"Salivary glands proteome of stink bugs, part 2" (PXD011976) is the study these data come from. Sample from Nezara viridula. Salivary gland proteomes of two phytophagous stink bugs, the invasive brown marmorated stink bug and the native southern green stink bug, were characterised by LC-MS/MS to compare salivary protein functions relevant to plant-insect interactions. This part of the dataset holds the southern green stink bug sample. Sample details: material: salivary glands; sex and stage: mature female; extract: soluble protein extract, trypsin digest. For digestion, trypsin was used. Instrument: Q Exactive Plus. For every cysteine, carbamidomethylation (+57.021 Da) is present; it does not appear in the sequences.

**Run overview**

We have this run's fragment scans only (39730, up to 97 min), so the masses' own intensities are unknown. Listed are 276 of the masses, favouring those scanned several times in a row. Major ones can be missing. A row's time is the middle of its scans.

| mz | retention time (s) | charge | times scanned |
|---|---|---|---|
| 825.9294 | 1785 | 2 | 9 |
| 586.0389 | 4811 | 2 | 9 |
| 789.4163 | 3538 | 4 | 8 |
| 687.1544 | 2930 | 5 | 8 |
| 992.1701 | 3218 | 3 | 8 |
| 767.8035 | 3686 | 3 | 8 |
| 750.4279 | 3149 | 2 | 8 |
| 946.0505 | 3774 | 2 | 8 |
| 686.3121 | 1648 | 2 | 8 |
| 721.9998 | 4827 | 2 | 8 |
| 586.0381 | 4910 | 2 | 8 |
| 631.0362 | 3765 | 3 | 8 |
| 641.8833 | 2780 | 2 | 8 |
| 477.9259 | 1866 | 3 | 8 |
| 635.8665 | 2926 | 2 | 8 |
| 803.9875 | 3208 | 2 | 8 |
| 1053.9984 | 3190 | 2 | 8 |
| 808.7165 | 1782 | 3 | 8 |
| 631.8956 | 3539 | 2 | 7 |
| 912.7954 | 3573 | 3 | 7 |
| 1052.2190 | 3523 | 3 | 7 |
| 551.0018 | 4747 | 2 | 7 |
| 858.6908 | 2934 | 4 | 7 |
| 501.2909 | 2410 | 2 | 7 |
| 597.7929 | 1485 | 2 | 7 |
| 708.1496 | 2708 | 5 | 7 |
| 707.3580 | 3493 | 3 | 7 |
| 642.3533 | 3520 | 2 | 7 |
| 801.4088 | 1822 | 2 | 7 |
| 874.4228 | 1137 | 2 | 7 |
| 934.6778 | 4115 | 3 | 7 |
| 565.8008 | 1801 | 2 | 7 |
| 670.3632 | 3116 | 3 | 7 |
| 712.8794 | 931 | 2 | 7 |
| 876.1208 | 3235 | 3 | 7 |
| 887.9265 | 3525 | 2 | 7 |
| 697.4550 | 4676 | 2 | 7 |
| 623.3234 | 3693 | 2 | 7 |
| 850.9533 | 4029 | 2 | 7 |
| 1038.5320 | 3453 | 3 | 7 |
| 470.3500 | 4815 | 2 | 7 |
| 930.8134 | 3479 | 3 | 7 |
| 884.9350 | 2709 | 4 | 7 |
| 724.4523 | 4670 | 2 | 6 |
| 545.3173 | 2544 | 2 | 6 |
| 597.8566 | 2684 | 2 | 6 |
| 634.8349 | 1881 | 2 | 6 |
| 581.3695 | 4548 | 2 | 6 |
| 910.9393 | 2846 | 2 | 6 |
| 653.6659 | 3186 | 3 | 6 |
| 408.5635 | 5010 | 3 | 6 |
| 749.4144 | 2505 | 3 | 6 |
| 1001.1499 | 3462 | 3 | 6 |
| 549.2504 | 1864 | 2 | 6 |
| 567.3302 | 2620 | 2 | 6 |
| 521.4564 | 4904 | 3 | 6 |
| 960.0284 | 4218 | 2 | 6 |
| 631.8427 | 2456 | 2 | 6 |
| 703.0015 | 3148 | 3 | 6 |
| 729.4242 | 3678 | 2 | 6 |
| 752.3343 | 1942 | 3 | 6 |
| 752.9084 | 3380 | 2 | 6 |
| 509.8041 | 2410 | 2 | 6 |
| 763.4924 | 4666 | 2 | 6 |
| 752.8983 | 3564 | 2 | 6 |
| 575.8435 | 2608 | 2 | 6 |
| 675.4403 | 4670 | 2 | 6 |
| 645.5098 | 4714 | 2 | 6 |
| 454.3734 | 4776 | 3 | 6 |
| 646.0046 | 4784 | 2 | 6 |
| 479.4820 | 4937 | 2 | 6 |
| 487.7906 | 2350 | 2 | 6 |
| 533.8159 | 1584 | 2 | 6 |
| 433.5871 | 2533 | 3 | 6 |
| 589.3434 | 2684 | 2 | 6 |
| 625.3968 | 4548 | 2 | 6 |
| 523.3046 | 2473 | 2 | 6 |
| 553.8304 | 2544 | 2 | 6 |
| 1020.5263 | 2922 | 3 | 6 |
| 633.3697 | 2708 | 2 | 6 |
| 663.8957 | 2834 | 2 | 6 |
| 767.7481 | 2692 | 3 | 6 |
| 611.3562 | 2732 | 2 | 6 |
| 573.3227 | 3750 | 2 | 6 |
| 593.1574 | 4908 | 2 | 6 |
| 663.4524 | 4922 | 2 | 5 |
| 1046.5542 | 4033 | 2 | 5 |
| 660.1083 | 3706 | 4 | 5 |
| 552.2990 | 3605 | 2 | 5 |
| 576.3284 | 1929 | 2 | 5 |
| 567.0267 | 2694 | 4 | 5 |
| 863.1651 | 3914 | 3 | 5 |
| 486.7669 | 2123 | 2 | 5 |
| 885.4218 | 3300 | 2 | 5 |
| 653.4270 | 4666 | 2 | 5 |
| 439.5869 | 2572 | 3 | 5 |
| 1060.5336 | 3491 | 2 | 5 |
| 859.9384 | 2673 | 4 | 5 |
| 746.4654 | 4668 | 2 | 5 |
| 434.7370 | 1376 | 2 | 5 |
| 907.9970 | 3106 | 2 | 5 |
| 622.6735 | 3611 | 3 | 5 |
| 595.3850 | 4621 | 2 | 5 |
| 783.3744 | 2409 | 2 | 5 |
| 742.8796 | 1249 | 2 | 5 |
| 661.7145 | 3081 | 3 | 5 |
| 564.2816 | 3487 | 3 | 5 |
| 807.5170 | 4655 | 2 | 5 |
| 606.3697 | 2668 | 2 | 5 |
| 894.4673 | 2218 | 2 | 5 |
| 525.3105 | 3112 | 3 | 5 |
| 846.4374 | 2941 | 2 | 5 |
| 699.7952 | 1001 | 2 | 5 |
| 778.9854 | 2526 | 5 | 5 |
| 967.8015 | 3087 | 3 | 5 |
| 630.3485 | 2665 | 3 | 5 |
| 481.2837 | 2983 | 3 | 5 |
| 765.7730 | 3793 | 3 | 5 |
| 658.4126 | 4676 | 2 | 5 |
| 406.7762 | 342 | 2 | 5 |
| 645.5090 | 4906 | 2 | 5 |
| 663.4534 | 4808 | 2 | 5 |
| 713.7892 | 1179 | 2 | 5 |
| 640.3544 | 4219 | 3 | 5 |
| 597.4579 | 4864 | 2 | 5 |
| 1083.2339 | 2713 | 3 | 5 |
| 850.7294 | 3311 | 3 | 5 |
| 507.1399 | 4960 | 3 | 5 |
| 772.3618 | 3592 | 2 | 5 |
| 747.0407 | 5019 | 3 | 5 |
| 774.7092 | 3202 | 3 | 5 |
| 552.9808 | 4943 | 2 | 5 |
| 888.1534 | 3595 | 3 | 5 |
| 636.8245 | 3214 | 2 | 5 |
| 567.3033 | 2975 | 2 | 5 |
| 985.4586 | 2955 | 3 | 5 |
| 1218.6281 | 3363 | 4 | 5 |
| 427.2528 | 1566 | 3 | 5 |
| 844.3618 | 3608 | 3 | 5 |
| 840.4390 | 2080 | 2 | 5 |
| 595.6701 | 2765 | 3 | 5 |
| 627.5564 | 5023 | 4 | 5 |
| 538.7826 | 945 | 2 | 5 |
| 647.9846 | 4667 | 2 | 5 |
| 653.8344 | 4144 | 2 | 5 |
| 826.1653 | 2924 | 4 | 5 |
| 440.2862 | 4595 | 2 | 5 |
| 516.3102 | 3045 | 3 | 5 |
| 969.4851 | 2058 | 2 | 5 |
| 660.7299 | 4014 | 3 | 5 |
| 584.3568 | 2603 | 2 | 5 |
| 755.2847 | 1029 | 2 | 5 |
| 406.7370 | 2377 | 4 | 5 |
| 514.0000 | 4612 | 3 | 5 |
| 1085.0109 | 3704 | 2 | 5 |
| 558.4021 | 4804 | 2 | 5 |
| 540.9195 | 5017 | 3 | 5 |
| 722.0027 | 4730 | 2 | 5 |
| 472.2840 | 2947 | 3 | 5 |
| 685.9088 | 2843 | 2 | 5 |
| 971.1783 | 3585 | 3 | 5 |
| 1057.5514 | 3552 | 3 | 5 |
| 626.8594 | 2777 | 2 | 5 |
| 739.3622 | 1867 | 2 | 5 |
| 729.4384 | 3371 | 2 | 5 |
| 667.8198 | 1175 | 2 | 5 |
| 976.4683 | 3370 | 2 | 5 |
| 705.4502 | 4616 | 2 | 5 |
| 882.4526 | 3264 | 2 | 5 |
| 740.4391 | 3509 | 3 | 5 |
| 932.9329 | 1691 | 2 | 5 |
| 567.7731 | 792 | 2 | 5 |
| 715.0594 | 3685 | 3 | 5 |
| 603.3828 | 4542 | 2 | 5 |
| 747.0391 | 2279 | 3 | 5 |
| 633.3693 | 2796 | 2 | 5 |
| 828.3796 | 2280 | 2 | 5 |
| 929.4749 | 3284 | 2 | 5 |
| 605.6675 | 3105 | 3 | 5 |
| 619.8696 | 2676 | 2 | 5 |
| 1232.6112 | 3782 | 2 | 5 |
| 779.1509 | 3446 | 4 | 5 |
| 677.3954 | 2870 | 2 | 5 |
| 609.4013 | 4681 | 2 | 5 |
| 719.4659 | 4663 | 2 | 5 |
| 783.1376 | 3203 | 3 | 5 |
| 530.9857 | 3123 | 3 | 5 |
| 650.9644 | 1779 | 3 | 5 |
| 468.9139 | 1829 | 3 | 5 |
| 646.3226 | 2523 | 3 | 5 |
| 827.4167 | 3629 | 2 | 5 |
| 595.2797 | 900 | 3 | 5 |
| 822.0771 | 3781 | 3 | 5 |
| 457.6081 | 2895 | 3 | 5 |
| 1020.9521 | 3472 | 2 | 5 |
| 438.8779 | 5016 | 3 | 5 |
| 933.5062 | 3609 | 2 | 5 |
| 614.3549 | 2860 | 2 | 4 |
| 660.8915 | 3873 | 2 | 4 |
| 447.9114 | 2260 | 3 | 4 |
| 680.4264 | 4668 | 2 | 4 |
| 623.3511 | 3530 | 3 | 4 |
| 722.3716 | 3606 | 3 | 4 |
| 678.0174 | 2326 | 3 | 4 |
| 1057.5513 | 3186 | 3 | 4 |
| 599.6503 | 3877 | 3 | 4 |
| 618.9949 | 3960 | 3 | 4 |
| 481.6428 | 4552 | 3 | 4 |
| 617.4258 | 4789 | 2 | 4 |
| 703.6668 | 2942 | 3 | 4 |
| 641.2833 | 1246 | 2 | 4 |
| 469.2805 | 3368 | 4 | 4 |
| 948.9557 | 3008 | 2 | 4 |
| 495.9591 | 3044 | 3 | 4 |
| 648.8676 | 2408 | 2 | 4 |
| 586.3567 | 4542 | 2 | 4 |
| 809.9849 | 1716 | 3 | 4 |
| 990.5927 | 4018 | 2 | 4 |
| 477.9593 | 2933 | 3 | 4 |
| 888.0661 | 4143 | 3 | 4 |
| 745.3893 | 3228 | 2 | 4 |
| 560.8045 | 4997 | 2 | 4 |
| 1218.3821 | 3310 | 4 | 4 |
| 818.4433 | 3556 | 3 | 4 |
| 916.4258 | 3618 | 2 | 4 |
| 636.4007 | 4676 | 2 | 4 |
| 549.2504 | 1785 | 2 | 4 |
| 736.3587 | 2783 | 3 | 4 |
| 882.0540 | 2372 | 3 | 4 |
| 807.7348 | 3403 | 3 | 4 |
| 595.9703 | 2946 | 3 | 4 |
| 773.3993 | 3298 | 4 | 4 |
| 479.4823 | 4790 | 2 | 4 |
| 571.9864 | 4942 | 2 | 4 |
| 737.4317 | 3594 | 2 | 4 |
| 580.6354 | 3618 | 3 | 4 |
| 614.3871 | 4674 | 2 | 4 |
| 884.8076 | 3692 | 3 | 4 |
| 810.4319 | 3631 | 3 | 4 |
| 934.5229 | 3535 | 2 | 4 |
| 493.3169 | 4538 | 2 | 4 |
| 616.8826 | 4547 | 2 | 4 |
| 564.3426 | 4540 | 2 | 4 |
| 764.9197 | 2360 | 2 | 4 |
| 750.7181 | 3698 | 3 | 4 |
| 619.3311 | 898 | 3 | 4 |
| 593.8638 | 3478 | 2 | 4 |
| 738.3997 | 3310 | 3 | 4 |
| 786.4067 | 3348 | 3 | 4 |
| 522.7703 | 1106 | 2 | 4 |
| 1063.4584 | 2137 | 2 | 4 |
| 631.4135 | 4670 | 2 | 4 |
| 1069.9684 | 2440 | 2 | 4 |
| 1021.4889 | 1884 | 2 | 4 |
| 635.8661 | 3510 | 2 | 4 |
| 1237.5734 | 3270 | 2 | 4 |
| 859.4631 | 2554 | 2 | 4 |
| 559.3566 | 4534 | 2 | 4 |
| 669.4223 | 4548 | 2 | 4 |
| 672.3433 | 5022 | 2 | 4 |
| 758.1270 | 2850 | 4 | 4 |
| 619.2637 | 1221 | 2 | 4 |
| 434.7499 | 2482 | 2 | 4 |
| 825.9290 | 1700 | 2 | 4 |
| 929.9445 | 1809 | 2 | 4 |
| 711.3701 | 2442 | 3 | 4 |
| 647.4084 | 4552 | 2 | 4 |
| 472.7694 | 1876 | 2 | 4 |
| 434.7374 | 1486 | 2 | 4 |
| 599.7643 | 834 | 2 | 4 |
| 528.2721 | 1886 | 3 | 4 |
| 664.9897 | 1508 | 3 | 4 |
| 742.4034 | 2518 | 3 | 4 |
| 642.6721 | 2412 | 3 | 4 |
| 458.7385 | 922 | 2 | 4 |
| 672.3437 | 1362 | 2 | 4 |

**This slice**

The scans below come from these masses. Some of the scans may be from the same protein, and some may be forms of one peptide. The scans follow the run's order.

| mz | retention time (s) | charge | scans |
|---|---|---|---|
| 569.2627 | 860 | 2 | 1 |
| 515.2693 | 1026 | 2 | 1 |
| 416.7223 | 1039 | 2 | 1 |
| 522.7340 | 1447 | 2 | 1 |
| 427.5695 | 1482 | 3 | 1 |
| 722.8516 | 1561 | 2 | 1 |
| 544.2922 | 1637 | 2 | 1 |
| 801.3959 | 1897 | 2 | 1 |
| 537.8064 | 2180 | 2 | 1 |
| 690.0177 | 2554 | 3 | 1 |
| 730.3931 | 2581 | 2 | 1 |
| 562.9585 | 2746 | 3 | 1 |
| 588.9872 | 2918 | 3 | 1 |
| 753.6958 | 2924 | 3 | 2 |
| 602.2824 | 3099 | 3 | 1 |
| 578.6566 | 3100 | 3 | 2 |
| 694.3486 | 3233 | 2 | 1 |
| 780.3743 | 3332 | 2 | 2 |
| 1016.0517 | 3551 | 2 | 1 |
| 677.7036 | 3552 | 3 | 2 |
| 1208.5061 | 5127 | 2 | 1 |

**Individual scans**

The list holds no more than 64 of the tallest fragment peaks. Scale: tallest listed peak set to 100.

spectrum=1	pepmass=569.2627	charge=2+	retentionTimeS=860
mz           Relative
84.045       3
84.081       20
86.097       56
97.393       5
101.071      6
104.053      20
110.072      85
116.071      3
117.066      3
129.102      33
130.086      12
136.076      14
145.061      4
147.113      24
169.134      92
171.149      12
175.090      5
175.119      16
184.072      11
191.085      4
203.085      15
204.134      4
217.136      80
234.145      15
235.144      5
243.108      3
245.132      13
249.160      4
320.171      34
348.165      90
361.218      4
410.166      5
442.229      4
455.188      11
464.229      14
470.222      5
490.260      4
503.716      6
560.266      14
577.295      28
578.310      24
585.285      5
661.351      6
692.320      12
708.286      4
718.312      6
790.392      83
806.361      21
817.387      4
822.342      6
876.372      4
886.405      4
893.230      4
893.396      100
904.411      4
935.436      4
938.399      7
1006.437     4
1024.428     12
Peptide: LMSNDSESVR (99%)
Assignments: 84.045 [E-18 immonium]; 86.097 [L/I immonium]; 104.053 [M immonium]; 175.119 [y(1)]; 217.136 [a(2)]; 245.132 [b(2)]; 361.218 [y(3)]; 490.260 [y(4)]; 503.716 [y(9)-18^2]; 577.295 [y(5)]; 692.320 [y(6)]; 806.361 [y(7)]; 876.372 [y(8)-17]; 893.396 [y(8)]; 1024.428 [y(9)]

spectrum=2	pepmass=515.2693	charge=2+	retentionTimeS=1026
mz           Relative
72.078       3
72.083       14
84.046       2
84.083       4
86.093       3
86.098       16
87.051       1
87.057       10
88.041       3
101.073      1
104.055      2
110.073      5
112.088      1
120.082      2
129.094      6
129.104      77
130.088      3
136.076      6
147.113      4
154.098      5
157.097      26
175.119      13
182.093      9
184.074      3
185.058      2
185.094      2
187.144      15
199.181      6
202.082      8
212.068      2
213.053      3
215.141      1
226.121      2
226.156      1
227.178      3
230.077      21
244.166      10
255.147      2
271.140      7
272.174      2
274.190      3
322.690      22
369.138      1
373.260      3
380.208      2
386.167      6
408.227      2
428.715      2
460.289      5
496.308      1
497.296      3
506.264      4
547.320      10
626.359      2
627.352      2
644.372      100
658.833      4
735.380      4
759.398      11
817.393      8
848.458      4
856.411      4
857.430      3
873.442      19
Peptide: GVNDPSSVVR (99%)
Assignments: 72.083 [V immonium]; 112.088 [R-17 immonium]; 129.104 [a(2)]; 157.097 [b(2)]; 175.119 [y(1)]; 185.094 [int(PS)]; 202.082 [int(ND-28)]; 230.077 [int(ND)]; 271.140 [b(3)]; 274.190 [y(2)]; 322.690 [y(6)^2]; 369.138 [b(4)-17]; 373.260 [y(3)]; 380.208 [y(7)^2]; 386.167 [b(4)]; 428.715 [y(8)-17^2]; 460.289 [y(4)]; 506.264 [prec-18^2]; 547.320 [y(5)]; 626.359 [y(6)-18]; 627.352 [y(6)-17]; 644.372 [y(6)]; 759.398 [y(7)]; 856.411 [y(8)-17]; 873.442 [y(8)]

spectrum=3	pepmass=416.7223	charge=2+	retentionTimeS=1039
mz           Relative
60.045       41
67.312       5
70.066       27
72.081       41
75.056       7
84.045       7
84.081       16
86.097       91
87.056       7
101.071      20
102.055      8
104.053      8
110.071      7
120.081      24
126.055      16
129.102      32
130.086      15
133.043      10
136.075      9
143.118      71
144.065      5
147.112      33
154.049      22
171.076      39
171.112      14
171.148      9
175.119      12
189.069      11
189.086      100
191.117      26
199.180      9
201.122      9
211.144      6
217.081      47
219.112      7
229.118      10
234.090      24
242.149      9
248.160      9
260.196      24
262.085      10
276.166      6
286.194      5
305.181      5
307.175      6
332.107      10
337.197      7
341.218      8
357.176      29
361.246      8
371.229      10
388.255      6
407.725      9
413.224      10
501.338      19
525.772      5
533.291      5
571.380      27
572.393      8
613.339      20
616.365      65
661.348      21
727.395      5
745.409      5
Peptide: SEDLQIK (99%)
Assignments: 60.045 [a(1)]; 84.045 [E-18 immonium]; 84.081 [K-17 immonium]; 86.097 [L/I immonium]; 101.071 [Q immonium]; 102.055 [E immonium]; 129.102 [y(1)-18]; 130.086 [y(1)-17]; 147.112 [y(1)]; 189.086 [a(2)]; 201.122 [int(DL-28)]; 217.081 [b(2)]; 229.118 [int(DL)]; 242.149 [int(LQ)]; 260.196 [y(2)]; 332.107 [b(3)]; 357.176 [int(DLQ)]; 371.229 [y(3)-17]; 388.255 [y(3)]; 501.338 [y(4)]; 616.365 [y(5)]; 727.395 [y(6)-18]; 745.409 [y(6)]

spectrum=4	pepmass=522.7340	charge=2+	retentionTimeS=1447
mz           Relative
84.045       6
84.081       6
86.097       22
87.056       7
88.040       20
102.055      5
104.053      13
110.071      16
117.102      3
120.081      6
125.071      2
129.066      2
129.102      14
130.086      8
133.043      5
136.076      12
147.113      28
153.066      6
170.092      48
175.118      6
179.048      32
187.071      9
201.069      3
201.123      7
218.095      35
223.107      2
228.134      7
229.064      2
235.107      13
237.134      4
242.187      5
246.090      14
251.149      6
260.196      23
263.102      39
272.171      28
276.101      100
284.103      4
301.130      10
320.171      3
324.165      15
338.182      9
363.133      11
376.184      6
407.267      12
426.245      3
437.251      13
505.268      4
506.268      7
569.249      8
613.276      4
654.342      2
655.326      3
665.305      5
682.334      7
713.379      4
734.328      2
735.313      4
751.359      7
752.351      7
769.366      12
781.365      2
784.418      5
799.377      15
Peptide: no reliable match

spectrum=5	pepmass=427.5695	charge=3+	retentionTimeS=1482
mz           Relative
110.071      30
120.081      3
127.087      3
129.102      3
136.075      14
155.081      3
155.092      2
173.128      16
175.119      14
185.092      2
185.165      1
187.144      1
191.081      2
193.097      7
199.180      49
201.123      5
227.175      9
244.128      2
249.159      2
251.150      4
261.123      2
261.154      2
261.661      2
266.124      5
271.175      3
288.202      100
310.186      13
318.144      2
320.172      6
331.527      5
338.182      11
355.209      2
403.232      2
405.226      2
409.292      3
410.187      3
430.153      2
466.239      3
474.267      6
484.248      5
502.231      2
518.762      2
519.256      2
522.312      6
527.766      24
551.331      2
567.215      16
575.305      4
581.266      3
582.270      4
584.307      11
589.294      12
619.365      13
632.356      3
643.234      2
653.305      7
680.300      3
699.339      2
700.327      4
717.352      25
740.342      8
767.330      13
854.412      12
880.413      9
Peptide: LLSLHQDADIR (99%)
Assignments: 110.071 [H immonium]; 173.128 [int(LS-28)]; 175.119 [y(1)]; 199.180 [a(2)]; 201.123 [int(LS)]; 227.175 [b(2)]; 251.150 [int(LH)]; 266.124 [int(HQ)]; 271.175 [y(2)-17]; 288.202 [y(2)]; 320.172 [int(SLH-18)]; 338.182 [int(SLH)]; 403.232 [y(3)]; 430.153 [int(QDAD)]; 466.239 [int(SLHQ)]; 474.267 [y(4)]; 484.248 [y(8)^2]; 518.762 [y(9)-18^2]; 519.256 [y(9)-17^2]; 527.766 [y(9)^2]; 575.305 [y(10)-18^2]; 584.307 [y(10)^2]; 589.294 [y(5)]; 699.339 [y(6)-18]; 700.327 [y(6)-17]; 717.352 [y(6)]; 854.412 [y(7)]

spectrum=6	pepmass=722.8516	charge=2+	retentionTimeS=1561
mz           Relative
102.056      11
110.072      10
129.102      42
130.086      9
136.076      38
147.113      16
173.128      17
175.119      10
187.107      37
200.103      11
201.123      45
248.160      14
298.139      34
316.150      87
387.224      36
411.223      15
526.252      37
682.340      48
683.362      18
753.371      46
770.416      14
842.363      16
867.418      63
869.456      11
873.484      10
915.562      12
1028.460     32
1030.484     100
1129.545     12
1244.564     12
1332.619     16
Peptide: LSDVYNAGVDYTK (99%)
Assignments: 129.102 [y(1)-18]; 130.086 [y(1)-17]; 136.076 [Y immonium]; 147.113 [y(1)]; 173.128 [a(2)]; 201.123 [b(2)]; 248.160 [y(2)]; 298.139 [b(3)-18]; 316.150 [b(3)]; 411.223 [y(3)]; 526.252 [y(4)]; 682.340 [y(6)]; 753.371 [y(7)]; 867.418 [y(8)]; 1030.484 [y(9)]; 1129.545 [y(10)]

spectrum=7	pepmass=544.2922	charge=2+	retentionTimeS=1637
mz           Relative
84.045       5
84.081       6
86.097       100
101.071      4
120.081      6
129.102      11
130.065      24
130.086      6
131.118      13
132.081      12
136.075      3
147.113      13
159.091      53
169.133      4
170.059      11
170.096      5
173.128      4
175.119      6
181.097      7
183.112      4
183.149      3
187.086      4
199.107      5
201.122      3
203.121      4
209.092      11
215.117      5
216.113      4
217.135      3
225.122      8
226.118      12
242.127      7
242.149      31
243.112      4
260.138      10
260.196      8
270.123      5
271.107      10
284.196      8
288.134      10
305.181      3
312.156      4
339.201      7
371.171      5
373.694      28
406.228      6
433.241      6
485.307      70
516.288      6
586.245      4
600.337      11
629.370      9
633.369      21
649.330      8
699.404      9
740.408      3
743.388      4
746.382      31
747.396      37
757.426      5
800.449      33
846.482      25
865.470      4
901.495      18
Peptide: WTTVDPQLK (99%)
Assignments: 84.045 [Q-17 immonium]; 84.081 [K-17 immonium]; 86.097 [L/I immonium]; 101.071 [Q immonium]; 129.102 [y(1)-18]; 130.086 [y(1)-17]; 147.113 [y(1)]; 159.091 [W immonium]; 173.128 [int(TV-28)]; 183.112 [int(TV-18)]; 201.122 [int(TV)]; 226.118 [int(PQ)]; 242.149 [int(QL)]; 260.138 [a(2)]; 260.196 [y(2)]; 270.123 [b(2)-18]; 288.134 [b(2)]; 312.156 [int(VDP)]; 339.201 [int(PQL)]; 371.171 [b(3)-18]; 485.307 [y(4)]; 600.337 [y(5)]; 699.404 [y(6)]; 800.449 [y(7)]; 901.495 [y(8)]

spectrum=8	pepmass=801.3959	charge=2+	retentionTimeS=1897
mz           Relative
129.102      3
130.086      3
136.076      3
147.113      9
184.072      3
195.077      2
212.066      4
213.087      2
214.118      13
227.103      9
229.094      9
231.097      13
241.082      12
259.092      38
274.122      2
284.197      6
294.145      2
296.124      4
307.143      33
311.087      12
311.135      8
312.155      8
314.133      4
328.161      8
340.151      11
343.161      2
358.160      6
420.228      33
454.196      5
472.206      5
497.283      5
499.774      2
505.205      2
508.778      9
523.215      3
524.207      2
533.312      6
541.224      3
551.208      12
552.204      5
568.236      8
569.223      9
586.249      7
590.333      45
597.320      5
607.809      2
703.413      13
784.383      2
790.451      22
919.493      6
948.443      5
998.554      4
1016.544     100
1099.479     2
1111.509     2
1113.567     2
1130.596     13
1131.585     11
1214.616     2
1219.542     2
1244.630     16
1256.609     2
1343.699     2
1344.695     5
Peptide: EEVNNPESIGILCK (99%)
Assignments: 129.102 [y(1)-18]; 130.086 [y(1)-17]; 147.113 [y(1)]; 214.118 [int(VN)]; 227.103 [int(PE)]; 229.094 [int(NN)]; 231.097 [a(2)]; 241.082 [b(2)-18]; 259.092 [b(2)]; 274.122 [int(LC)]; 284.197 [int(IGI)]; 296.124 [int(PES-18)]; 307.143 [y(2)]; 314.133 [int(PES)]; 328.161 [int(VNN)]; 340.151 [b(3)-18]; 343.161 [int(EVN)]; 358.160 [b(3)]; 420.228 [y(3)]; 454.196 [b(4)-18]; 472.206 [b(4)]; 499.774 [y(9)-18^2]; 508.778 [y(9)^2]; 533.312 [y(4)]; 568.236 [b(5)-18]; 569.223 [b(5)-17]; 586.249 [b(5)]; 590.333 [y(5)]; 597.320 [int(PESIGI)]; 703.413 [y(6)]; 790.451 [y(7)]; 919.493 [y(8)]; 1016.544 [y(9)]; 1113.567 [y(10)-17]; 1130.596 [y(10)]; 1244.630 [y(11)]; 1343.699 [y(12)]

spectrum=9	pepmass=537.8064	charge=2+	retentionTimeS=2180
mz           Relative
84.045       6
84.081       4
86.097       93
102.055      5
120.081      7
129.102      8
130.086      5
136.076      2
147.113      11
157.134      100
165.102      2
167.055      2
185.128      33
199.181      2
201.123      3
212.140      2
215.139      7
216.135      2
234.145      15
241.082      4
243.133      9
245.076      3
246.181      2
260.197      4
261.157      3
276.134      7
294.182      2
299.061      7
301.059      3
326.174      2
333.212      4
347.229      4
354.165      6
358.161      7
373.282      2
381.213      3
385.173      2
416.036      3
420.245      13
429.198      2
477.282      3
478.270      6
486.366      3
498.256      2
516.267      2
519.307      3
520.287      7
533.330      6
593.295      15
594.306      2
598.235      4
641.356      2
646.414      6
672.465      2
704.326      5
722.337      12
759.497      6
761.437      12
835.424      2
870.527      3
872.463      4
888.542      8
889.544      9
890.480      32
Peptide: AIEDLISSVK (99%)
Assignments: 84.045 [E-18 immonium]; 84.081 [K-17 immonium]; 86.097 [L/I immonium]; 102.055 [E immonium]; 129.102 [y(1)-18]; 130.086 [y(1)-17]; 147.113 [y(1)]; 157.134 [a(2)]; 185.128 [b(2)]; 201.123 [int(IS)]; 215.139 [int(IE-28)]; 243.133 [int(IE)]; 245.076 [int(ED)]; 246.181 [y(2)]; 333.212 [y(3)]; 358.161 [int(IED)]; 420.245 [y(4)]; 429.198 [b(4)]; 533.330 [y(5)]; 646.414 [y(6)]; 761.437 [y(7)]; 890.480 [y(8)]
Looks chimeric with: ALESSVLILK, 2+, precursor 536.83. Ions: 260.197 [y(2)]; 373.282 [y(3)]; 486.366 [y(4)]; 672.465 [y(6)]; 759.497 [y(7)]; 888.542 [y(8)]

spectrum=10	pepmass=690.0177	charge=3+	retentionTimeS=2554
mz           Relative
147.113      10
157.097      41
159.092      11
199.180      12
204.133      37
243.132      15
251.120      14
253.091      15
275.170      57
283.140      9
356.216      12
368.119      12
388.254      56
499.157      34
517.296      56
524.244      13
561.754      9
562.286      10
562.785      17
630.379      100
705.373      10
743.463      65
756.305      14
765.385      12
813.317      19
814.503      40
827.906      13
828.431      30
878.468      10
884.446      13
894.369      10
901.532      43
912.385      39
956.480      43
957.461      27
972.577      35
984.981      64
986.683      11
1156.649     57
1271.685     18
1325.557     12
Peptide: VGGSIMDHDPSASAILEIAGK (99%)
Assignments: 147.113 [y(1)]; 157.097 [b(2)]; 204.133 [y(2)]; 243.132 [int(LE)]; 253.091 [int(DH)]; 275.170 [y(3)]; 283.140 [b(4)-18]; 356.216 [int(ILE)]; 368.119 [int(DHD)]; 388.254 [y(4)]; 499.157 [int(MDHD)]; 517.296 [y(5)]; 630.379 [y(6)]; 743.463 [y(7)]; 814.503 [y(8)]; 827.906 [y(16)^2]; 884.446 [y(17)^2]; 894.369 [b(9)-18]; 901.532 [y(9)]; 912.385 [b(9)]; 956.480 [y(19)^2]; 972.577 [y(10)]; 984.981 [y(20)^2]; 1156.649 [y(12)]; 1271.685 [y(13)]

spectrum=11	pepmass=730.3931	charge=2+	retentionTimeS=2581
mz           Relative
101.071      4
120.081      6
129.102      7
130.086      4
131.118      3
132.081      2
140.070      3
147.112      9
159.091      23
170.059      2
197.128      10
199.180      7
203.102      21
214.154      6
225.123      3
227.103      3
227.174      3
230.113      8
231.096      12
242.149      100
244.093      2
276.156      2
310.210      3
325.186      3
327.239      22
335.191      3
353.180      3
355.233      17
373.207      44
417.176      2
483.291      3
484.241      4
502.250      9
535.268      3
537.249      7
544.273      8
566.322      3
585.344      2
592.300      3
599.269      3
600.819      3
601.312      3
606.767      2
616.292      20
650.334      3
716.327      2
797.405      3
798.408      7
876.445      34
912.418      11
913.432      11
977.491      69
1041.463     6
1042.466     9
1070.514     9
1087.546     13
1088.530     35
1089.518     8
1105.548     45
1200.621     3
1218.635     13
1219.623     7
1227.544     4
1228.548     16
Peptide: AGLLQTFINEPEK (99%)
Assignments: 101.071 [a(2)]; 120.081 [F immonium]; 129.102 [y(1)-18]; 130.086 [y(1)-17]; 147.112 [y(1)]; 199.180 [int(LL-28)]; 214.154 [a(3)]; 227.103 [int(EP)]; 227.174 [int(LL)]; 230.113 [int(QT)]; 242.149 [b(3)]; 244.093 [int(NE)]; 276.156 [y(2)]; 327.239 [a(4)]; 355.233 [b(4)]; 373.207 [y(3)]; 483.291 [b(5)]; 484.241 [y(4)-18]; 502.250 [y(4)]; 544.273 [y(9)-18^2]; 599.269 [y(5)-17]; 600.819 [y(10)-18^2]; 601.312 [y(10)-17^2]; 616.292 [y(5)]; 876.445 [y(7)]; 977.491 [y(8)]; 1087.546 [y(9)-18]; 1088.530 [y(9)-17]; 1105.548 [y(9)]; 1200.621 [y(10)-18]; 1218.635 [y(10)]
Looks chimeric with: TEWEDFLSDSTK, 2+, precursor 729.33. Ions: 231.096 [b(2)]; 335.191 [y(3)]; 417.176 [b(3)]; 537.249 [y(5)]; 650.334 [y(6)]; 797.405 [y(7)]; 1227.544 [y(10)]

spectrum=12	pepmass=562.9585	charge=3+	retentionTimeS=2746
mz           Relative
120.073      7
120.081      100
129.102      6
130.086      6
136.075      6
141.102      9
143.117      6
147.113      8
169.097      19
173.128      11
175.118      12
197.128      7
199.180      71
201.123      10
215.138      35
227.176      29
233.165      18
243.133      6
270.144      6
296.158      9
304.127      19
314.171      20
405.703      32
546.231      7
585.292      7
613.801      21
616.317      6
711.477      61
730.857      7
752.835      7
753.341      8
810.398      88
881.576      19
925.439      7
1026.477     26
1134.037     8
Peptide: LLFSSLTDPQSWHR (99%)
Assignments: 120.081 [F immonium]; 173.128 [int(SL-28)]; 175.118 [y(1)]; 197.128 [int(LT-18)]; 199.180 [a(2)]; 201.123 [int(SL)]; 215.138 [int(LT)]; 227.176 [b(2)]; 405.703 [y(6)^2]; 585.292 [y(4)]; 613.801 [y(10)^2]; 730.857 [y(12)^2]; 810.398 [y(6)]; 925.439 [y(7)]; 1026.477 [y(8)]

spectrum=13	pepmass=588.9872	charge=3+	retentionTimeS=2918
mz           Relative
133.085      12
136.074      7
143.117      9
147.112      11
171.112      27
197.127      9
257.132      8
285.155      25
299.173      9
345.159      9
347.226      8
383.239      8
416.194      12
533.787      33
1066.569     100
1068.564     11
Peptide: VAMVNAIPMNLLDHVK (90%)
Assignments: 143.117 [a(2)]; 147.112 [y(1)]; 171.112 [b(2)]; 285.155 [int(VNA)]; 299.173 [int(NAI)]; 345.159 [int(MVN)]; 383.239 [y(3)]; 416.194 [int(AMVN)]; 533.787 [y(9)^2]; 1066.569 [y(9)]

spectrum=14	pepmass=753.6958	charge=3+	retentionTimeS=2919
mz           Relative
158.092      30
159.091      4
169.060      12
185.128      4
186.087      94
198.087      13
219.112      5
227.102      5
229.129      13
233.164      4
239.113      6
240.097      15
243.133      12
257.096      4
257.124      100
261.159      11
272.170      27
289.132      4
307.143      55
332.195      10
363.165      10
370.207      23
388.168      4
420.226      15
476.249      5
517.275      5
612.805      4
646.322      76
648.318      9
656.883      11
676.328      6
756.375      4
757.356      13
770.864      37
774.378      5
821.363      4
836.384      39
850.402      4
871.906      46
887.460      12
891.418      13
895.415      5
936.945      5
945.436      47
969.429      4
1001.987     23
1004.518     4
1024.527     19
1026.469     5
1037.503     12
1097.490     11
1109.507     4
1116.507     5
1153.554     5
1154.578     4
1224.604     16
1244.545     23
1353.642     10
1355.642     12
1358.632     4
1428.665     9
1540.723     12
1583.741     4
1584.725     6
Peptide: NAALFAMGQMAEHLQPEICK (99%)
Assignments: 158.092 [a(2)]; 169.060 [b(2)-17]; 185.128 [int(AL)]; 186.087 [b(2)]; 219.112 [int(FA)]; 227.102 [int(PE)]; 229.129 [a(3)]; 233.164 [int(LF-28)]; 239.113 [b(3)-18]; 240.097 [b(3)-17]; 243.133 [int(EI)]; 257.124 [b(3)]; 261.159 [int(LF)]; 289.132 [y(2)-18]; 307.143 [y(2)]; 332.195 [int(ALF)]; 370.207 [b(4)]; 420.226 [y(3)]; 517.275 [b(5)]; 612.805 [y(10)^2]; 646.322 [y(5)]; 756.375 [y(6)-18]; 757.356 [y(6)-17]; 770.864 [y(13)^2]; 774.378 [y(6)]; 836.384 [y(14)^2]; 871.906 [y(15)^2]; 887.460 [y(7)]; 945.436 [y(16)^2]; 1001.987 [y(17)^2]; 1024.527 [y(8)]; 1037.503 [y(18)^2]; 1153.554 [y(9)]; 1224.604 [y(10)]; 1355.642 [y(11)]; 1540.723 [y(13)]

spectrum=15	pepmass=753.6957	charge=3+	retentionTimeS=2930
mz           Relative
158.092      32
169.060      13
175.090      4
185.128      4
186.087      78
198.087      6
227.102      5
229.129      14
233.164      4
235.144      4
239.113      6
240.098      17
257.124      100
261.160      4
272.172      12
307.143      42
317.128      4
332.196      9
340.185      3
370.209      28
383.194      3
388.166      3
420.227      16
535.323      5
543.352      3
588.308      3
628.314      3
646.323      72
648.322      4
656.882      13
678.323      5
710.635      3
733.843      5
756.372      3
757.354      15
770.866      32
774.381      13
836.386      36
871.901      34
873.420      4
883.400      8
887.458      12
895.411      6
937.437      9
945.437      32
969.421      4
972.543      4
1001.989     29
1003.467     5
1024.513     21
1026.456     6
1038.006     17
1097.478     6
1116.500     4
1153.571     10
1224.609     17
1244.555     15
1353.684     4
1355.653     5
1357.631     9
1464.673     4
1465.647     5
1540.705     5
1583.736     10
The same precursor as scan 14 and at about the same time. Shared peaks include scan 14's y(10), y(11), y(13), y(13)^2, y(14)^2, y(15)^2, y(16)^2 and y(17)^2.
Peptide: NAALFAMGQMAEHLQPEICK (99%)
Assignments: 158.092 [a(2)]; 169.060 [b(2)-17]; 185.128 [int(AL)]; 186.087 [b(2)]; 227.102 [int(PE)]; 229.129 [a(3)]; 233.164 [int(LF-28)]; 239.113 [b(3)-18]; 240.098 [b(3)-17]; 257.124 [b(3)]; 261.160 [int(LF)]; 307.143 [y(2)]; 317.128 [int(MGQ)]; 332.196 [int(ALF)]; 340.185 [int(PEI)]; 370.209 [b(4)]; 388.166 [int(AMGQ)]; 420.227 [y(3)]; 588.308 [b(6)]; 628.314 [y(5)-18]; 646.323 [y(5)]; 678.323 [y(11)^2]; 733.843 [y(12)-17^2]; 756.372 [y(6)-18]; 757.354 [y(6)-17]; 770.866 [y(13)^2]; 774.381 [y(6)]; 836.386 [y(14)^2]; 871.901 [y(15)^2]; 887.458 [y(7)]; 945.437 [y(16)^2]; 1001.989 [y(17)^2]; 1024.513 [y(8)]; 1153.571 [y(9)]; 1224.609 [y(10)]; 1355.653 [y(11)]; 1540.705 [y(13)]

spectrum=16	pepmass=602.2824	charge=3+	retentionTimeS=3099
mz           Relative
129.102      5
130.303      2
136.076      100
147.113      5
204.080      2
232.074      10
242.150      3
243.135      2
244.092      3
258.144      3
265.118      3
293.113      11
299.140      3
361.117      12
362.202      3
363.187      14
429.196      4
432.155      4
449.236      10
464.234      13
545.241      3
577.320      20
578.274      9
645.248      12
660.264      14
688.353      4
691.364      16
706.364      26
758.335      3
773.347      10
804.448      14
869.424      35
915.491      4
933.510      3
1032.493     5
Peptide: ACEALDLYYELTSEK (99%)
Assignments: 129.102 [y(1)-18]; 136.076 [Y immonium]; 147.113 [y(1)]; 204.080 [a(2)]; 232.074 [b(2)]; 243.135 [int(EL)]; 258.144 [y(2)-18]; 265.118 [int(YE-28)]; 293.113 [int(YE)]; 361.117 [b(3)]; 363.187 [y(3)]; 429.196 [int(EALD)]; 432.155 [b(4)]; 464.234 [y(4)]; 545.241 [b(5)]; 577.320 [y(5)]; 660.264 [b(6)]; 688.353 [y(6)-18]; 706.364 [y(6)]; 773.347 [b(7)]; 869.424 [y(7)]; 1032.493 [y(8)]

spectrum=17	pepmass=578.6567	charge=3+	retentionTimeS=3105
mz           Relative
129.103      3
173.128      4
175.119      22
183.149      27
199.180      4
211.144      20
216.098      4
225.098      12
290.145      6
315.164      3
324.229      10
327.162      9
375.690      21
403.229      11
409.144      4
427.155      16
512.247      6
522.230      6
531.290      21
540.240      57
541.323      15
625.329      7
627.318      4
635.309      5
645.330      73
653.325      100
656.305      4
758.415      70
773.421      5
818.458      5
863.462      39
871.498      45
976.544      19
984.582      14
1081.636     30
Peptide: HSSDILPLLINQLDR (99%)
Assignments: 175.119 [y(1)]; 183.149 [int(LP-28)]; 211.144 [int(LP)]; 225.098 [b(2)]; 290.145 [y(2)]; 324.229 [int(ILP)]; 327.162 [b(6)^2]; 375.690 [b(7)^2]; 403.229 [y(3)]; 409.144 [b(4)-18]; 427.155 [b(4)]; 512.247 [a(5)]; 522.230 [b(5)-18]; 531.290 [y(4)]; 540.240 [b(5)]; 541.323 [y(9)^2]; 625.329 [a(6)]; 627.318 [y(5)-18]; 635.309 [b(6)-18]; 645.330 [y(5)]; 653.325 [b(6)]; 758.415 [y(6)]; 863.462 [b(8)]; 871.498 [y(7)]; 976.544 [b(9)]; 984.582 [y(8)]; 1081.636 [y(9)]

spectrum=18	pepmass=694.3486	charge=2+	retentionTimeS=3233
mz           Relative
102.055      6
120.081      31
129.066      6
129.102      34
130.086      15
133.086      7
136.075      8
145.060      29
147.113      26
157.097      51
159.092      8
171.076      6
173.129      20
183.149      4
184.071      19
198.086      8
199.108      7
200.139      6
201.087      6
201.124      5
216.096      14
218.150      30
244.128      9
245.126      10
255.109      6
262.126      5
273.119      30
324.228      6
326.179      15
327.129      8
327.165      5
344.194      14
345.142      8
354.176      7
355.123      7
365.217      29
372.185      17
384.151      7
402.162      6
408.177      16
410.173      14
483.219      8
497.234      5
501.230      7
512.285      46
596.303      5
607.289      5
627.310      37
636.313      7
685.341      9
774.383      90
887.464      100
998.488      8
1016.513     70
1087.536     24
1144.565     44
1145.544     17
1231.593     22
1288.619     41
Peptide: VGSGAELFDFFAK (99%)
Assignments: 102.055 [E immonium]; 120.081 [F immonium]; 129.066 [int(GA)]; 129.102 [a(2)]; 130.086 [y(1)-17]; 145.060 [int(GS)]; 147.113 [y(1)]; 157.097 [b(2)]; 198.086 [int(SGA-18)]; 200.139 [y(2)-18]; 201.087 [int(AE)]; 201.124 [y(2)-17]; 216.096 [int(SGA)]; 218.150 [y(2)]; 244.128 [b(3)]; 273.119 [int(GSGA)]; 344.194 [a(5)]; 345.142 [int(SGAE)]; 354.176 [b(5)-18]; 365.217 [y(3)]; 372.185 [b(5)]; 410.173 [int(FDF)]; 483.219 [b(6)-18]; 501.230 [b(6)]; 512.285 [y(4)]; 596.303 [b(7)-18]; 627.310 [y(5)]; 685.341 [prec-18^2]; 774.383 [y(6)]; 887.464 [y(7)]; 998.488 [y(8)-18]; 1016.513 [y(8)]; 1087.536 [y(9)]; 1144.565 [y(10)]; 1231.593 [y(11)]; 1288.619 [y(12)]

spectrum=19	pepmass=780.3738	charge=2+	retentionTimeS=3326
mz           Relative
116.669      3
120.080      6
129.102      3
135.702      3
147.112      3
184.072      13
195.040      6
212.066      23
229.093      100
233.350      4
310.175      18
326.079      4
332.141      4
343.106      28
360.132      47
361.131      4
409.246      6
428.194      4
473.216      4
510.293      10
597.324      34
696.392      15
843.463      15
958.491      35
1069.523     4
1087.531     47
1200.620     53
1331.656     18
Peptide: NNMLEDFVSTVYK (99%)
Assignments: 120.080 [F immonium]; 129.102 [y(1)-18]; 147.112 [y(1)]; 212.066 [b(2)-17]; 229.093 [b(2)]; 310.175 [y(2)]; 332.141 [a(3)]; 343.106 [b(3)-17]; 360.132 [b(3)]; 409.246 [y(3)]; 473.216 [b(4)]; 510.293 [y(4)]; 597.324 [y(5)]; 696.392 [y(6)]; 843.463 [y(7)]; 958.491 [y(8)]; 1069.523 [y(9)-18]; 1087.531 [y(9)]; 1200.620 [y(10)]; 1331.656 [y(11)]

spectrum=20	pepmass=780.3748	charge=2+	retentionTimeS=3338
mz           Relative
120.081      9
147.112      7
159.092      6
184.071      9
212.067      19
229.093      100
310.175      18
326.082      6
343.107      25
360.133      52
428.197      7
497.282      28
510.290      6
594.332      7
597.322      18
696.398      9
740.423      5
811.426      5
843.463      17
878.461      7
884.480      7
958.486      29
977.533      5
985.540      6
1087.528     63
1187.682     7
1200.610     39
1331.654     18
Same precursor as scan 19 and at about the same time. The peaks in common include that scan's y(2), y(4), y(5), y(7), y(8), y(9), y(10) and y(11).
Peptide: NNMLEDFVSTVYK (99%)
Assignments: 120.081 [F immonium]; 147.112 [y(1)]; 212.067 [b(2)-17]; 229.093 [b(2)]; 310.175 [y(2)]; 343.107 [b(3)-17]; 360.133 [b(3)]; 510.290 [y(4)]; 597.322 [y(5)]; 843.463 [y(7)]; 958.486 [y(8)]; 1087.528 [y(9)]; 1200.610 [y(10)]; 1331.654 [y(11)]

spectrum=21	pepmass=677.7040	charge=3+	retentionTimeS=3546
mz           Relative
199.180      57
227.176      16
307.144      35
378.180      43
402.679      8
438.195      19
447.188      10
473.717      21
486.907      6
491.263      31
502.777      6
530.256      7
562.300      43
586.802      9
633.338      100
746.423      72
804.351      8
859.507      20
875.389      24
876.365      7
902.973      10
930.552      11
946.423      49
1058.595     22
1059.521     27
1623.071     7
Peptide: LIPAYDGSGVGAALIAAIACK (99%)
Assignments: 199.180 [a(2)]; 227.176 [b(2)]; 307.144 [y(2)]; 378.180 [y(3)]; 447.188 [int(PAYD)]; 491.263 [y(4)]; 562.300 [y(5)]; 633.338 [y(6)]; 746.423 [y(7)]; 859.507 [y(8)]; 902.973 [y(19)^2]; 930.552 [y(9)]; 1058.595 [y(11)]

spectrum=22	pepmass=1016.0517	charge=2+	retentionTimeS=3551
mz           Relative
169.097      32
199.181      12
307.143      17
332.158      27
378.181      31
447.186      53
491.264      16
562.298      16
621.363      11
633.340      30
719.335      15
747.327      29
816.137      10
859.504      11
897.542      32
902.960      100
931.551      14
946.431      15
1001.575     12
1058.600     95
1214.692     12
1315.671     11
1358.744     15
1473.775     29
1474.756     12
Same neutral mass as scan 21, at another charge and at about the same time. The peaks in common include scan 21's y(2), y(3), y(4), y(5), y(6), y(8), y(11) and y(19)^2.
Peptide: LIPAYDGSGVGAALIAAIACK (99%)
Assignments: 169.097 [int(PA)]; 199.181 [a(2)]; 307.143 [y(2)]; 332.158 [int(PAY)]; 378.181 [y(3)]; 447.186 [int(PAYD)]; 491.264 [y(4)]; 562.298 [y(5)]; 633.340 [y(6)]; 859.504 [y(8)]; 902.960 [y(19)^2]; 1001.575 [y(10)]; 1058.600 [y(11)]; 1214.692 [y(13)]; 1358.744 [y(15)]; 1473.775 [y(16)]

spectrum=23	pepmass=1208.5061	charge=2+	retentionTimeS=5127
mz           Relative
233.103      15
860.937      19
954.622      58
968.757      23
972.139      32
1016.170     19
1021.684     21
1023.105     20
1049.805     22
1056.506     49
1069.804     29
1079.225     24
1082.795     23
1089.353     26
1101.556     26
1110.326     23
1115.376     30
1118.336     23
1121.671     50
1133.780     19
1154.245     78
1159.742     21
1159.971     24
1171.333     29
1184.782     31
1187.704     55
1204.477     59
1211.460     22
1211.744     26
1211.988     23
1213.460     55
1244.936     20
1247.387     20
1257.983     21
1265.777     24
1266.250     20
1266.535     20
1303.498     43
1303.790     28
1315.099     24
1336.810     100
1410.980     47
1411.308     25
Peptide: not identified

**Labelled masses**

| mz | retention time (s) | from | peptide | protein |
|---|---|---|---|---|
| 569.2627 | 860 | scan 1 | LMSNDSESVR | Importin N-terminal domain-containing protein (A0A9P0H2X1) |
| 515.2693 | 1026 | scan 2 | GVNDPSSVVR | Importin N-terminal domain-containing protein (A0A9P0H2X1) |
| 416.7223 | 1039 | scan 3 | SEDLQIK | Importin N-terminal domain-containing protein (A0A9P0H2X1) |
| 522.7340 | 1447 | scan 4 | no label | - |
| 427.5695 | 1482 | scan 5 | LLSLHQDADIR | Importin N-terminal domain-containing protein (A0A9P0H2X1) |
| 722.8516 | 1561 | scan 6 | LSDVYNAGVDYTK | FACT complex subunit (A0A9P0MQM3) |
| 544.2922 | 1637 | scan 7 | WTTVDPQLK | Importin N-terminal domain-containing protein (A0A9P0H2X1) |
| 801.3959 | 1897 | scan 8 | EEVNNPESIGILCK | Importin N-terminal domain-containing protein (A0A9P0H2X1) |
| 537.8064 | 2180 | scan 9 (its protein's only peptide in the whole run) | AIEDLISSVK | Protein tweety homolog (A0A9P0EBA8) (rests on one peptide) |
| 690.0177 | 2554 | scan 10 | VGGSIMDHDPSASAILEIAGK | MTOR-associated protein MEAK7 (A0A9P0H1P0) |
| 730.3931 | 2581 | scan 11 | AGLLQTFINEPEK | Importin N-terminal domain-containing protein (A0A9P0H2X1) |
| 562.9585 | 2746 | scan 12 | LLFSSLTDPQSWHR | MTOR-associated protein MEAK7 (A0A9P0H1P0) |
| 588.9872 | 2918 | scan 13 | VAMVNAIPMNLLDHVK | FACT complex subunit (A0A9P0MQM3) |
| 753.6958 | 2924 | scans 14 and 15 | NAALFAMGQMAEHLQPEICK | Importin N-terminal domain-containing protein (A0A9P0H2X1) |
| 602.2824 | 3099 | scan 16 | ACEALDLYYELTSEK | Importin N-terminal domain-containing protein (A0A9P0H2X1) |
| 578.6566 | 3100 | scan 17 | HSSDILPLLINQLDR | Importin N-terminal domain-containing protein (A0A9P0H2X1) |
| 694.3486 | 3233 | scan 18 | VGSGAELFDFFAK | Phosphotransferase (A0A9P0HU66) |
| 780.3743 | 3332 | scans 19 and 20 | NNMLEDFVSTVYK | Importin N-terminal domain-containing protein (A0A9P0H2X1) |
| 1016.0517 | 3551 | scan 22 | LIPAYDGSGVGAALIAAIACK | Phosphotransferase (A0A9P0HU66) |
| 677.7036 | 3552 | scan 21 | LIPAYDGSGVGAALIAAIACK | Phosphotransferase (A0A9P0HU66) |
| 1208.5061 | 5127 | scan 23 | no label | - |

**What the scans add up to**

- Scans 1, 2, 3, 5, 7, 8, 11, 14, 15, 16, 17, 19 and 20: 11 peptides of Importin N-terminal domain-containing protein (NEZAVI_LOCUS1864, A0A9P0H2X1). These scans cover residues 8-17, 25-49, 66-74, 79-91, 221-235, 261-267 and 382-439 of its 1077 residues.
- Scans 6 and 13: 2 peptides of FACT complex subunit (NEZAVI_LOCUS12212, A0A9P0MQM3). These scans cover residues 320-332 and 869-884 of its 1130 residues.
- Scans 10 and 12: 2 peptides of MTOR-associated protein MEAK7 (NEZAVI_LOCUS4621, A0A9P0H1P0). These scans cover residues 238-251 and 394-414 of its 428 residues.
- Scans 18, 21 and 22: 2 peptides of Phosphotransferase (NEZAVI_LOCUS15911, A0A9P0HU66). These scans cover residues 124-136 and 445-465 of its 467 residues.